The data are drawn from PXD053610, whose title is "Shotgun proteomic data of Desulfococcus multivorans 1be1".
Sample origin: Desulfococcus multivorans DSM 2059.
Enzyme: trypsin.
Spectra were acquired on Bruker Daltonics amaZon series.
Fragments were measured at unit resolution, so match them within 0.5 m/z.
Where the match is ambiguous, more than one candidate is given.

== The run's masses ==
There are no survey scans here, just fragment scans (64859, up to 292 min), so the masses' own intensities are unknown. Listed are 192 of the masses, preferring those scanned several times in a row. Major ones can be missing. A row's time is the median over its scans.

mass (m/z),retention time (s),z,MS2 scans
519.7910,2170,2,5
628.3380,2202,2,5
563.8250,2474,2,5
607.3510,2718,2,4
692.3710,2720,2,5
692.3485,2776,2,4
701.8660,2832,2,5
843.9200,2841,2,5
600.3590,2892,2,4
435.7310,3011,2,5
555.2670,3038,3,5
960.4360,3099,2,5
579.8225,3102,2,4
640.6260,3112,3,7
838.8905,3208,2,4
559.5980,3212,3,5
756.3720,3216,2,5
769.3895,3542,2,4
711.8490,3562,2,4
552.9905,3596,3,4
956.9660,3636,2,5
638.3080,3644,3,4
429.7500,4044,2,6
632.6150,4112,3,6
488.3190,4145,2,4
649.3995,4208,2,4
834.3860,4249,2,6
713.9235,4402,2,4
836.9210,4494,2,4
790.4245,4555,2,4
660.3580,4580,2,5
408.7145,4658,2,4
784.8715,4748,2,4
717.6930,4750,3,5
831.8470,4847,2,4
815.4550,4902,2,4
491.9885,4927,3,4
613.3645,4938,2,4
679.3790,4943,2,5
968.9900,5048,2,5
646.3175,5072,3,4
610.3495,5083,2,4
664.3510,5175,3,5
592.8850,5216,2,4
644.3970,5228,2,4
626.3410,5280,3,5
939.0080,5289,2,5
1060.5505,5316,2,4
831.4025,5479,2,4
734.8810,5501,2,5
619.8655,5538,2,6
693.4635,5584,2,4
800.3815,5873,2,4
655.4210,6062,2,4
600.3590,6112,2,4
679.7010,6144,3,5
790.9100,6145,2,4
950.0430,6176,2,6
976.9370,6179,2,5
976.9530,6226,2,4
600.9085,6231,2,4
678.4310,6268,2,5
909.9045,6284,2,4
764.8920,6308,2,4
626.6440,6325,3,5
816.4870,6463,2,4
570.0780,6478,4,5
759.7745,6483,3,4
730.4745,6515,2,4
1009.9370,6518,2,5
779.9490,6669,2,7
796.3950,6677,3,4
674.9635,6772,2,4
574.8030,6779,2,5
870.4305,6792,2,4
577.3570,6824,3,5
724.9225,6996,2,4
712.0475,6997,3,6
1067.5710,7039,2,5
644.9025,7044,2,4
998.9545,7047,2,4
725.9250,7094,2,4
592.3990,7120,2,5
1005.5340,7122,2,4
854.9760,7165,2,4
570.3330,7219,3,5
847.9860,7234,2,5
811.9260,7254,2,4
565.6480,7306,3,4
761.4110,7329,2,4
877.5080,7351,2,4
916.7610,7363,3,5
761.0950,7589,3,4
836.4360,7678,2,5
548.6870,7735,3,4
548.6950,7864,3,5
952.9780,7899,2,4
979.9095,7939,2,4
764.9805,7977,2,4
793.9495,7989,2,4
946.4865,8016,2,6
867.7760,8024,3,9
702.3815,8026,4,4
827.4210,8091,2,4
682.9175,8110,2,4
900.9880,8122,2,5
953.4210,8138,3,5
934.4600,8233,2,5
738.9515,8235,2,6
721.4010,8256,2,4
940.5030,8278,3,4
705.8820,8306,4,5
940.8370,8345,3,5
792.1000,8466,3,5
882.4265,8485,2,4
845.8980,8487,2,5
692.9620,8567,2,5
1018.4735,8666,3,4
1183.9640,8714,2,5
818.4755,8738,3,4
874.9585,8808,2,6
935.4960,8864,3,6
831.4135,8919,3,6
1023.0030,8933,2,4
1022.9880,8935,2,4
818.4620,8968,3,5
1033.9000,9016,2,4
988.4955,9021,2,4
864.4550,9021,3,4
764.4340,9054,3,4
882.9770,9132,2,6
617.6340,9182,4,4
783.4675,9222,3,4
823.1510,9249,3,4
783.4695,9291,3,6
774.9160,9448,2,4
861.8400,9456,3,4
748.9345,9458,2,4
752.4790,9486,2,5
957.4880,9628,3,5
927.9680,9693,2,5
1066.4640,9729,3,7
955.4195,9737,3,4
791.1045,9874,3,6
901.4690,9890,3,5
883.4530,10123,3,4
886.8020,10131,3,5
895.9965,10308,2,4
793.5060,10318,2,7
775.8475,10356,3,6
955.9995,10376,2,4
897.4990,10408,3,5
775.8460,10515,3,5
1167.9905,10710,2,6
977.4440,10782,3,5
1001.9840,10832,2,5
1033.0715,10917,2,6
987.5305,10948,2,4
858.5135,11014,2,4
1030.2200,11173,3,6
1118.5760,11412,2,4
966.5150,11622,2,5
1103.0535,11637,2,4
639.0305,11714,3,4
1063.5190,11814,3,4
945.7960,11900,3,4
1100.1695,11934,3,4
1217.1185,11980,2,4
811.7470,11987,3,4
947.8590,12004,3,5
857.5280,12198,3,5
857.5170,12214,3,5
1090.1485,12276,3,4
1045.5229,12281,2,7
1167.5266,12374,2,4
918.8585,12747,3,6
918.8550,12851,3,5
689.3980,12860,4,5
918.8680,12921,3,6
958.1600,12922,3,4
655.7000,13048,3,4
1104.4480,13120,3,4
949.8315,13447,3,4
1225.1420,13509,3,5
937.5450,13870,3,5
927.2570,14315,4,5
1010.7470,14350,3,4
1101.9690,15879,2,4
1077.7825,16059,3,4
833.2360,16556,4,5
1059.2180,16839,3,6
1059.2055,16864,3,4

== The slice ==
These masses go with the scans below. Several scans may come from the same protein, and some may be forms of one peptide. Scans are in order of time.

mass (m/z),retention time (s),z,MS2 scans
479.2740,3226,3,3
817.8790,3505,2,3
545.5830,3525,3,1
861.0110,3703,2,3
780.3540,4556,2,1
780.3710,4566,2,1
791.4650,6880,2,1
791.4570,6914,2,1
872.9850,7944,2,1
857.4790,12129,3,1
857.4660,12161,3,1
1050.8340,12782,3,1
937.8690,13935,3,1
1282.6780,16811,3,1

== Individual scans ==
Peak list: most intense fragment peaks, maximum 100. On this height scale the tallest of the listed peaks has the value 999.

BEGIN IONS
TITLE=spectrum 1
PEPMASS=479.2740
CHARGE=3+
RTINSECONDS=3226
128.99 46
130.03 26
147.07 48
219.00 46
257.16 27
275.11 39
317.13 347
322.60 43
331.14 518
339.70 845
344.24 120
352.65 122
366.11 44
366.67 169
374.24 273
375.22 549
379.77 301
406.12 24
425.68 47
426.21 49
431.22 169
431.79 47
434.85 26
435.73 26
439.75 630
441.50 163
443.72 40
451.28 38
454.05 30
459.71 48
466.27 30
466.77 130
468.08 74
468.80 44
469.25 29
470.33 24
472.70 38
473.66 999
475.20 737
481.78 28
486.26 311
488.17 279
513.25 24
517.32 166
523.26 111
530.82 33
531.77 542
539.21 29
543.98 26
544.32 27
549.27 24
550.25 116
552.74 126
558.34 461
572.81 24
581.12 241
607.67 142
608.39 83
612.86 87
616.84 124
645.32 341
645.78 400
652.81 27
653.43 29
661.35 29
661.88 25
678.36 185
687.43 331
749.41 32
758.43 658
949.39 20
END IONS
Candidate sequences:
- NPKPIQAEALVQK 99%
Interpreted peaks:
y1+ 147.07
y2-H2O+ 257.16
y2+ 275.11
b6++ 339.70
y6++ 344.24
b7-NH3++ or b7-H2O++ 366.67
y3+ 374.24
b7++ 375.22
y7++ 379.77
b8-NH3++ or b8-H2O++ 431.22
b8++ 439.75
y12+++ 441.50
y8++ 443.72
prec-H2O+++ 473.66
b9++ 475.20
b10-NH3++ or b10-H2O++ 523.26
b10++ 531.77
b5+ 550.25
y5+ 558.34
b11++ 581.12
y11++ 612.86
b12++ 645.78
b6+ 678.36
y6+ 687.43
b7+ 749.41
y7+ 758.43
b9+ 949.39

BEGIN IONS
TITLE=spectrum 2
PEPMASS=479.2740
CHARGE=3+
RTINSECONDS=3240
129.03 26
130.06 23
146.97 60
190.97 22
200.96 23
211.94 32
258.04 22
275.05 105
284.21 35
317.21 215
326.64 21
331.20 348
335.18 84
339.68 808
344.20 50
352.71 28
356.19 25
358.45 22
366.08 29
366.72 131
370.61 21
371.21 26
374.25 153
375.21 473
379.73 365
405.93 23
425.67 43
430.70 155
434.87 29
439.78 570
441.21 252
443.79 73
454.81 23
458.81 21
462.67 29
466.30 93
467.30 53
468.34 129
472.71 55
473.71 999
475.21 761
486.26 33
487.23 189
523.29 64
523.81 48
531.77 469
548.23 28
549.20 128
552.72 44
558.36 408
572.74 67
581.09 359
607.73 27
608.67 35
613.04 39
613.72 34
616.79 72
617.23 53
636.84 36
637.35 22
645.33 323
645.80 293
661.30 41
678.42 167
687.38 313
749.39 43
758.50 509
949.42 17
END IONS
The same precursor as scan 1 and at about the same time. Shared peaks include scan 1's y3+, y5+, y6+, y6++, y7+, y7++, y8++ and y11++.
Candidate sequences:
- NPKPIQAEALVQK 99%
Interpreted peaks:
y2+ 275.05
y6-H2O++ 335.18
b6++ 339.68
y6++ 344.20
y3-H2O+ 356.19
y3+ 374.25
b7++ 375.21
y7++ 379.73
b8-H2O++ 430.70
b8++ 439.78
y8++ 443.79
b9-H2O++ 466.30
b9++ 475.21
y4+ 487.23
b10++ 531.77
y10++ 549.20
y5+ 558.36
b11++ 581.09
y11++ 613.04
b12++ 645.33
b6+ 678.42
y6+ 687.38
b7+ 749.39
y7+ 758.50
b9+ 949.42

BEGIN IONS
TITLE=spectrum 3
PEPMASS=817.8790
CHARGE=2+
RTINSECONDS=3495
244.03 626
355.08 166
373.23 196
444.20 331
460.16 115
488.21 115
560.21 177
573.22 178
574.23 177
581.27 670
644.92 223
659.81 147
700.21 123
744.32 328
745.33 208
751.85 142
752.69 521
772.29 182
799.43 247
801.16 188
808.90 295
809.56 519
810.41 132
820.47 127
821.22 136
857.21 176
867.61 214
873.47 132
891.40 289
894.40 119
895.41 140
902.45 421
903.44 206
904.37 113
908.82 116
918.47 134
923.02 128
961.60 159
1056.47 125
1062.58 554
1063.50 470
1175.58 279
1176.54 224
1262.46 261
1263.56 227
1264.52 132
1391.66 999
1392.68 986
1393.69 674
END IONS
Candidate sequences:
- GC[Carbamidomethyl]EIIC[Carbamidomethyl]SAYHAEPK 99%
Interpreted peaks:
y2+ 244.03
y3+ 373.23
y4+ 444.20
b4+ 460.16
b5+ 573.22
y5+ 581.27
y11++ 644.92
y6+ 744.32
prec-H2O++ 808.90
b7+ 820.47
b8-H2O+ 873.47
b8+ 891.40
y8+ 902.45
y8+ iso1 903.44
y9+ 1062.58
y9+ iso1 1063.50
y10+ 1175.58
y10+ iso1 1176.54
b11+ 1262.46
b11+ iso1 1263.56
b12+ 1391.66
b12+ iso1 1392.68

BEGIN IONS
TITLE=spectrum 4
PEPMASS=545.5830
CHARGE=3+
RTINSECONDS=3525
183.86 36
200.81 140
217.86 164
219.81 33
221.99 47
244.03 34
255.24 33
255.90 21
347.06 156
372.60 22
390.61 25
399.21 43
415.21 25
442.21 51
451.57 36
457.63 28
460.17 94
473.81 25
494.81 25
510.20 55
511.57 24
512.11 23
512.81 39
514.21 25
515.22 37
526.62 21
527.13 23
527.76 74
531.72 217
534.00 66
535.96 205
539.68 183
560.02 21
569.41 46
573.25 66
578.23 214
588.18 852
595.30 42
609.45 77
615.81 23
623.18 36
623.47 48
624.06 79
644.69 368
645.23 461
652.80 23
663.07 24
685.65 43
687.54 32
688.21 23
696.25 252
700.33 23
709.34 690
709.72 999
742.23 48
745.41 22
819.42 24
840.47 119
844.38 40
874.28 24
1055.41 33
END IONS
The same neutral mass as scan 3, at another charge. Recurring here: scan 3's b4+, b5+, y2+ and y11++.
Candidate sequences:
- GC[Carbamidomethyl]EIIC[Carbamidomethyl]SAYHAEPK 99%
Interpreted peaks:
b2+ 217.86
y2+ 244.03
b3+ 347.06
b4-H2O+ 442.21
b4+ 460.17
b9++ 527.76
y9++ 531.72
prec-H2O+++ 539.68
b5+ 573.25
y10++ 588.18
y11++ 645.23
b12++ 696.25
y12++ 709.72

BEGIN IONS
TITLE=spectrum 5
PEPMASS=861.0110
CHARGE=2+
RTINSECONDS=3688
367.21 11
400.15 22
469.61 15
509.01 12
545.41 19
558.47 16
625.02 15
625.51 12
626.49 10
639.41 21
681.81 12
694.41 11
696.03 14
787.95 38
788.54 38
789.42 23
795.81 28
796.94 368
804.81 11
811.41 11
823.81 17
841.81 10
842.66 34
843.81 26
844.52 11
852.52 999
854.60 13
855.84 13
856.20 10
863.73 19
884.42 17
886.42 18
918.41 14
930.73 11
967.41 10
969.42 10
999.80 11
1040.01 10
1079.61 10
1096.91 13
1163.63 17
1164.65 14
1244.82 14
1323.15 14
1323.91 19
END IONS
Candidate sequences:
- ERNPKPIQAEALVQK 65%
Interpreted peaks:
b3+ 400.15
y14++ 796.94

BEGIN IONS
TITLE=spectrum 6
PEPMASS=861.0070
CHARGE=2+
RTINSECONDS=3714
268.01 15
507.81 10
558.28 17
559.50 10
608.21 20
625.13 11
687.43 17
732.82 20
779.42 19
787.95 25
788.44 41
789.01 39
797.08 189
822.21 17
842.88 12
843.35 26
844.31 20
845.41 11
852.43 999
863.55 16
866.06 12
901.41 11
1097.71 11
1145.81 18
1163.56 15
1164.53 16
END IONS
Candidate sequences:
- ERNPKPIQAEALVQK 80%
Interpreted peaks:
b5-NH3+ 608.21

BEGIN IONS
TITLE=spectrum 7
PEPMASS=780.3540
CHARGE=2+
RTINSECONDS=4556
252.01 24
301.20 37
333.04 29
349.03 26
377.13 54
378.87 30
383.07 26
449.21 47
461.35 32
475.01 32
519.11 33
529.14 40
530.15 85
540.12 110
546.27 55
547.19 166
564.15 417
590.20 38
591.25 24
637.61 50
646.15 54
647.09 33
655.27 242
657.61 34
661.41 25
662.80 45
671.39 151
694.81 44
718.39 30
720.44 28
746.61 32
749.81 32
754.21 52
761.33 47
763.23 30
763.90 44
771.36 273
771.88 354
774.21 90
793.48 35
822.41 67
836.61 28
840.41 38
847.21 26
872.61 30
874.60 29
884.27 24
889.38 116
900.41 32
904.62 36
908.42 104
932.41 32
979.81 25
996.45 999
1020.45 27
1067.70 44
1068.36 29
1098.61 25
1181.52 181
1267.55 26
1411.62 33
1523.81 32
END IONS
Candidate sequences:
- YSQNAPLDMYTEK 99%
Interpreted peaks:
y3+ 377.13
y4+ 540.12
b5-H2O+ 546.27
b5-NH3+ 547.19
b5+ 564.15
y11++ 655.27
b6+ 661.41
y5+ 671.39
prec-H2O++ 771.36
b7+ 774.21
b8+ 889.38
y8+ 996.45
b9+ 1020.45
y10+ 1181.52
b11-NH3+ 1267.55

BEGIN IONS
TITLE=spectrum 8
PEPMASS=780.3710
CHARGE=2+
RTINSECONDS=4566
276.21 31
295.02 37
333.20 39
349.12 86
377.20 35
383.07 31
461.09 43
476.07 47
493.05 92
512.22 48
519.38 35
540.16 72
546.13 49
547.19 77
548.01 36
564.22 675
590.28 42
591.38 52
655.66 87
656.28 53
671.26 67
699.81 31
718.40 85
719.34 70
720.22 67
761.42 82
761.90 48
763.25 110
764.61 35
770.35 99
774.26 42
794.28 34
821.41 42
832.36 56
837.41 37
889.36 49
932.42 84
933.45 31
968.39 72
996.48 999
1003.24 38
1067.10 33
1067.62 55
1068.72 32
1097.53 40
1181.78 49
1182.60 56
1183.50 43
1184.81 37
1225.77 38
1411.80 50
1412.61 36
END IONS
The same precursor as scan 7 and at about the same time. Recurring here: scan 7's b5+, b7+, b8+, y3+, y4+, y5+, y8+ and y11++.
Candidate sequences:
- YSQNAPLDMYTEK 99%
Interpreted peaks:
y2+ 276.21
y3+ 377.20
b4-NH3+ 476.07
b4+ 493.05
y4+ 540.16
b5-H2O+ 546.13
b5-NH3+ 547.19
b5-NH3+ iso1 548.01
b5+ 564.22
y10++ 591.38
y11++ 655.66
y5+ 671.26
b7+ 774.26
b8+ 889.36
y8+ 996.48
y9+ 1067.62
y9+ iso1 1068.72

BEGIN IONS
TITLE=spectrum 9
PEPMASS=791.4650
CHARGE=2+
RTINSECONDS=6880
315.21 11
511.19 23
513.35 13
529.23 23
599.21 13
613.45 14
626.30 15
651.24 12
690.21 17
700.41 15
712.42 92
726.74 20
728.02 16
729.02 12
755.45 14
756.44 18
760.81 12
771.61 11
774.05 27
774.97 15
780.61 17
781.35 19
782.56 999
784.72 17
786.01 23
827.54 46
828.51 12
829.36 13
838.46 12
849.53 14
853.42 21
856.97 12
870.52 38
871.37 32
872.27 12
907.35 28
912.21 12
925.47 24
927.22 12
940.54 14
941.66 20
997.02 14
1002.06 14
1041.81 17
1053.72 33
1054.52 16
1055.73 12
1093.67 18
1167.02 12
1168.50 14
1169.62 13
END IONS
Candidate sequences:
- EKGVDLIDINLGPAK 99%
Interpreted peaks:
b5-H2O+ 511.19
b5+ 529.23
y7+ 712.42
prec-H2O++ 782.56
y8+ 827.54
y8+ iso1 828.51
b8-NH3+ 853.42
b8+ 870.52
y10+ 1053.72
y10+ iso1 1054.52

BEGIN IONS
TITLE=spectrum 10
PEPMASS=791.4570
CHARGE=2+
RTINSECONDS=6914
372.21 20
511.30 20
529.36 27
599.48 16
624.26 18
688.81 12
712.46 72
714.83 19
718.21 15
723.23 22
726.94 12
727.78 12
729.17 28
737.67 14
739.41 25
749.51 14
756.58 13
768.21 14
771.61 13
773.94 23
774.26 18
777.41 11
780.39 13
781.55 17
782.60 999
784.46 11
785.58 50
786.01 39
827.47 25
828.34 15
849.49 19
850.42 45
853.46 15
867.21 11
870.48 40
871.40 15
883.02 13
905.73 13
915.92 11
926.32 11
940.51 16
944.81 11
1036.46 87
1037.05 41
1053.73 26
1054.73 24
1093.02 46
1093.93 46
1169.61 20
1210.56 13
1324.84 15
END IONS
The same precursor as scan 9. Shared peaks include scan 9's b5+, b8+, y7+, y8+ and y10+.
Candidate sequences:
- EKGVDLIDINLGPAK 99%
Interpreted peaks:
b5+ 529.36
y7+ 712.46
prec-H2O++ 782.60
y8+ 827.47
y8+ iso1 828.34
b8+ 870.48
b8+ iso1 871.40
y10-NH3+ 1036.46
y10+ 1053.73

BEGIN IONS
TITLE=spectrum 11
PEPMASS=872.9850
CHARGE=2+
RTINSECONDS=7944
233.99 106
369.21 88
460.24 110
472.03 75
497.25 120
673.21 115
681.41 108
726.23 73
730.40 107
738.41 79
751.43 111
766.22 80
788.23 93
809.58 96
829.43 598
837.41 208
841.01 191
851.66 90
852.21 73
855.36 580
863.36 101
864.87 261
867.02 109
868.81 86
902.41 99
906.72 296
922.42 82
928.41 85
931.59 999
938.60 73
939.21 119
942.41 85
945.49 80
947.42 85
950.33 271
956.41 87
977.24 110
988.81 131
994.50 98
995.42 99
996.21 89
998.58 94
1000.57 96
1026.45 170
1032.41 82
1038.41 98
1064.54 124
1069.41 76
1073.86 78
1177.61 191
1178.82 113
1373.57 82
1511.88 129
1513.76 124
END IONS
Candidate sequences:
- APEAQALNQAYQLLSK 99%
Interpreted peaks:
y2+ 233.99
b4+ 369.21
y4+ 460.24
b5+ 497.25
b7+ 681.41
y6+ 751.43
y15++ 837.41
b10+ 994.50
y9+ 1064.54
y10+ 1177.61
b14+ 1511.88

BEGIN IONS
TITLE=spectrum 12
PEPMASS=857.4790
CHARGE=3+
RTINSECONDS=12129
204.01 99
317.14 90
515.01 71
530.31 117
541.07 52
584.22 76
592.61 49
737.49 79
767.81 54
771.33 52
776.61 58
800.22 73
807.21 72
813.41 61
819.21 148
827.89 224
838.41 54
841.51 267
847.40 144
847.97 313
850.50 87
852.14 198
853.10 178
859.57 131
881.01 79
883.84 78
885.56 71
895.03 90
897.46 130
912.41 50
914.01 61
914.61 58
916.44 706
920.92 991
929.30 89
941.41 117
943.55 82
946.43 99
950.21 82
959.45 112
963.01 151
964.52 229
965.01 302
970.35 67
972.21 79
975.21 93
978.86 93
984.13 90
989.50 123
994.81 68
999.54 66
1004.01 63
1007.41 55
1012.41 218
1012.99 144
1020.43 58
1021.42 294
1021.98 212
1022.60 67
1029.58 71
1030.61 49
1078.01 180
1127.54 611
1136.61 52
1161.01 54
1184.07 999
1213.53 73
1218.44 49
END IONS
Candidate sequences:
- DVLRPLNDGEFWVIGESLNVIGK 90%
Interpreted peaks:
y2+ 204.01
y3+ 317.14
y5+ 530.31
b13++ 771.33
b14-H2O++ or y22+++ 819.21
b14++ 827.89
y8-H2O+ 841.51
b15-H2O++ 847.40
y8+ 859.57
y9+ 916.44
b16++ 920.92
b17++ 964.52
b18++ 1021.42
y10+ 1029.58
y10+ iso1 1030.61
b19++ 1078.01
b20++ 1127.54
b21++ 1184.07

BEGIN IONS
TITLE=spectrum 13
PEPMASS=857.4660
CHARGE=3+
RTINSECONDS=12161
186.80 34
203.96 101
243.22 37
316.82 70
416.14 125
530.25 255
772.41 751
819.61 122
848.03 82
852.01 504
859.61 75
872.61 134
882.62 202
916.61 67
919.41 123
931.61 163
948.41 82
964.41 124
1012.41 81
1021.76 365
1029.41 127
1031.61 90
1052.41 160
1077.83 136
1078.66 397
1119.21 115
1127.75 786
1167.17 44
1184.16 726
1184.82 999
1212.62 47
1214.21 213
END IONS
The same precursor as scan 12. Shared peaks include that scan's b19++, b20++, b21++, y2+, y5+, y8+, y9+ and y10+.
Candidate sequences:
- DVLRPLNDGEFWVIGESLNVIGK 90%
Interpreted peaks:
y2+ 203.96
y4+ 416.14
y5+ 530.25
y8+ 859.61
y9+ 916.61
b17++ 964.41
y10+ 1029.41
b19++ 1077.83
b20++ 1127.75
b21++ 1184.16
b22++ 1212.62

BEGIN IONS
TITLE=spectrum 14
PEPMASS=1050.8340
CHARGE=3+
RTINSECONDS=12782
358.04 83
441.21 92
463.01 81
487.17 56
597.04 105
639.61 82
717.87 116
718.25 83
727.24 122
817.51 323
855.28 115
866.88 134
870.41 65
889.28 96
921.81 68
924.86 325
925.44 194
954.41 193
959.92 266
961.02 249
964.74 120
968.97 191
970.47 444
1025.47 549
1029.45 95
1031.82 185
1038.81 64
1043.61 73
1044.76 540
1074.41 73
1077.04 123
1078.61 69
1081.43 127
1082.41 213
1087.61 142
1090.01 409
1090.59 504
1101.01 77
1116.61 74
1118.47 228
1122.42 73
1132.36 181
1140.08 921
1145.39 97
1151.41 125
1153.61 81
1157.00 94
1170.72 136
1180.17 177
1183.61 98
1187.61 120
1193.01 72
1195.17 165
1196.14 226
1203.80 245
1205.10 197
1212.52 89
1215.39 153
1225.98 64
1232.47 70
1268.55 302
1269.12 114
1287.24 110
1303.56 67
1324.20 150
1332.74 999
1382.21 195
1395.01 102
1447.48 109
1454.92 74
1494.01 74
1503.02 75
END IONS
Candidate sequences:
- EEEVEEQVEMADVQAGVESLIDKFGLEK 99%
Interpreted peaks:
b4+ 487.17
y13++ 717.87
b6-H2O+ or y20+++ 727.24
y15++ 817.51
b7-H2O+ 855.28
y16++ 866.88
y25+++ 921.81
y17++ 924.86
b8-H2O+ 954.41
y18++ 959.92
y19++ 1025.47
y20++ 1090.01
y21++ 1140.08
y22++ 1203.80
b10-NH3+ or b22++ 1215.39
b10+ 1232.47
y23++ 1268.55
b11+ 1303.56
y24++ 1332.74

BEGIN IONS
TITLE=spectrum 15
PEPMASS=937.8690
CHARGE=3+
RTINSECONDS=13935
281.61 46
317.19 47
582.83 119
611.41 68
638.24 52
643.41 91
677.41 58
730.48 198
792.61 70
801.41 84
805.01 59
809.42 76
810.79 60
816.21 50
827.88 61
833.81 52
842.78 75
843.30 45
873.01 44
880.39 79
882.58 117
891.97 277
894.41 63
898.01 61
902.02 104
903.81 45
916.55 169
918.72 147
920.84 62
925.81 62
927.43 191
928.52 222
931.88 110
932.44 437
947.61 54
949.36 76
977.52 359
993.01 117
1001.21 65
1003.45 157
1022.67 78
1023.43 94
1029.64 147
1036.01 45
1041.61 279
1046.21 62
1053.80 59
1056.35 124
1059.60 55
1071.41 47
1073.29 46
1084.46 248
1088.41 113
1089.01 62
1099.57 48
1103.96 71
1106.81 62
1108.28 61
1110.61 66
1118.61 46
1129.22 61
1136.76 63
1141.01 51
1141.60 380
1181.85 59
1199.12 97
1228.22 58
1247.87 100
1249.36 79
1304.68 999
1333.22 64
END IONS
Relative to scan 12, the neutral mass is about 241.17 Da heavier. Shared peaks include scan 12's y3+, y9+ and y10+. Shifted by that mass, divided by the ion's charge: that scan's b13++ to 891.97 (b15++ here), b16++ to 1041.61 (b18++ here), b18++ to 1141.60 (b20++ here), b21++ to 1304.68 (b23++ here).
Candidate sequences:
- LKDVLRPLNDGEFWVIGESLNVIGK 99%
Interpreted peaks:
y3+ 317.19
b10++ 582.83
b11++ 611.41
y6+ 643.41
y7+ 730.48
b15++ 891.97
y9+ 916.55
b8-NH3+ 918.72
prec-H2O+++ 931.88
b17++ 977.52
y10+ 1029.64
b18++ 1041.61
y11-H2O+ 1110.61
b20++ 1141.60
b21++ 1199.12
y22++ 1228.22
b23++ 1304.68
b24++ 1333.22

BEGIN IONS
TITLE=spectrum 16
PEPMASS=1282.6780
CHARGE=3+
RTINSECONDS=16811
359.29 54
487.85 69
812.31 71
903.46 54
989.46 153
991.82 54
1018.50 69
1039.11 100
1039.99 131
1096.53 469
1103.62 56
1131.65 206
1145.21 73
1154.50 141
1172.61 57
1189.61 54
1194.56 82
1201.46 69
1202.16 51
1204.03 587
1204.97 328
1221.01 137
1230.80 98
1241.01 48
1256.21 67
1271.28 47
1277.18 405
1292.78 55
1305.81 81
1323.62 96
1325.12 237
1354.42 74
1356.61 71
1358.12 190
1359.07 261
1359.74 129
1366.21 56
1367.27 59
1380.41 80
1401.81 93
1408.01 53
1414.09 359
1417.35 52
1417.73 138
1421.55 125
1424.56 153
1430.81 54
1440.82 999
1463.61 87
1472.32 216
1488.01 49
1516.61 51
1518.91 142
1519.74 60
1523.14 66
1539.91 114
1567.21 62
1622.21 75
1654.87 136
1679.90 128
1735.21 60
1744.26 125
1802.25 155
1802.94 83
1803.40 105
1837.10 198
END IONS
Candidate sequences:
- KDGHELMPWVVETVQEVVDDVPLVLDTSNIEAIR 90%
Interpreted peaks:
y3+ 359.29
y8+ 903.46
b17++ 989.46
y9+ 1018.50
b18++ 1039.11
y19-H2O++ 1039.99
b19++ 1096.53
y10+ 1131.65
b20-H2O++ 1145.21
b20++ 1154.50
b21-H2O++ 1194.56
b21++ 1204.03
y11+ 1230.80
b11+ 1292.78
b24++ 1358.12
b12+ 1421.55
y13+ 1440.82
b26-H2O++ or b26-NH3++ 1463.61
b26++ 1472.32
y14+ 1539.91
y15+ 1654.87
b30++ 1679.90
b31++ 1744.26
y32++ 1802.25

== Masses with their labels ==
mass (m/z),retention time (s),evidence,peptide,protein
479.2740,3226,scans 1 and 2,NPKPIQAEALVQK,Dihydropteroate synthase DHPS (S7TF77)
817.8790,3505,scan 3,GC[Carbamidomethyl]EIIC[Carbamidomethyl]SAYHAEPK,"4Fe-4S ferredoxin, iron-sulfur binding protein (S7TUM7)"
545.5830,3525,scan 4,GC[Carbamidomethyl]EIIC[Carbamidomethyl]SAYHAEPK,"4Fe-4S ferredoxin, iron-sulfur binding protein (S7TUM7)"
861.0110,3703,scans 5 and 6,ERNPKPIQAEALVQK (uncertain),"Dihydropteroate synthase DHPS (S7TF77), if the peptide is right"
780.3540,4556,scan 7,YSQNAPLDMYTEK,Fumarate hydratase class I (S7TXN0)
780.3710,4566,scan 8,YSQNAPLDMYTEK,Fumarate hydratase class I (S7TXN0)
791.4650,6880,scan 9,EKGVDLIDINLGPAK,Dihydropteroate synthase DHPS (S7TF77)
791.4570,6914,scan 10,EKGVDLIDINLGPAK,Dihydropteroate synthase DHPS (S7TF77)
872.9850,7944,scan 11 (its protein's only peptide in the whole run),APEAQALNQAYQLLSK,Radical SAM domain protein (S7U4J8) (rests on one peptide)
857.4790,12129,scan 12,DVLRPLNDGEFWVIGESLNVIGK,Dihydropteroate synthase DHPS (S7TF77)
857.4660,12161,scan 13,DVLRPLNDGEFWVIGESLNVIGK,Dihydropteroate synthase DHPS (S7TF77)
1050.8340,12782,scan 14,EEEVEEQVEMADVQAGVESLIDKFGLEK,"4Fe-4S ferredoxin, iron-sulfur binding protein (S7TUM7)"
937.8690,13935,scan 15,LKDVLRPLNDGEFWVIGESLNVIGK,Dihydropteroate synthase DHPS (S7TF77)
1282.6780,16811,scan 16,KDGHELMPWVVETVQEVVDDVPLVLDTSNIEAIR,Dihydropteroate synthase DHPS (S7TF77)

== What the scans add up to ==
- Scans 1, 2, 9, 10, 12, 13, 15 and 16: 5 peptides of Dihydropteroate synthase DHPS (dsmv_0562, S7TF77). These scans cover residues 4-28 and 38-99 of its 308 residues. Scans 5 and 6 may belong here too.
- Scans 3, 4 and 14: 2 peptides of 4Fe-4S ferredoxin, iron-sulfur binding protein (dsmv_2381, S7TUM7). These scans cover residues 23-36 and 137-164 of its 176 residues.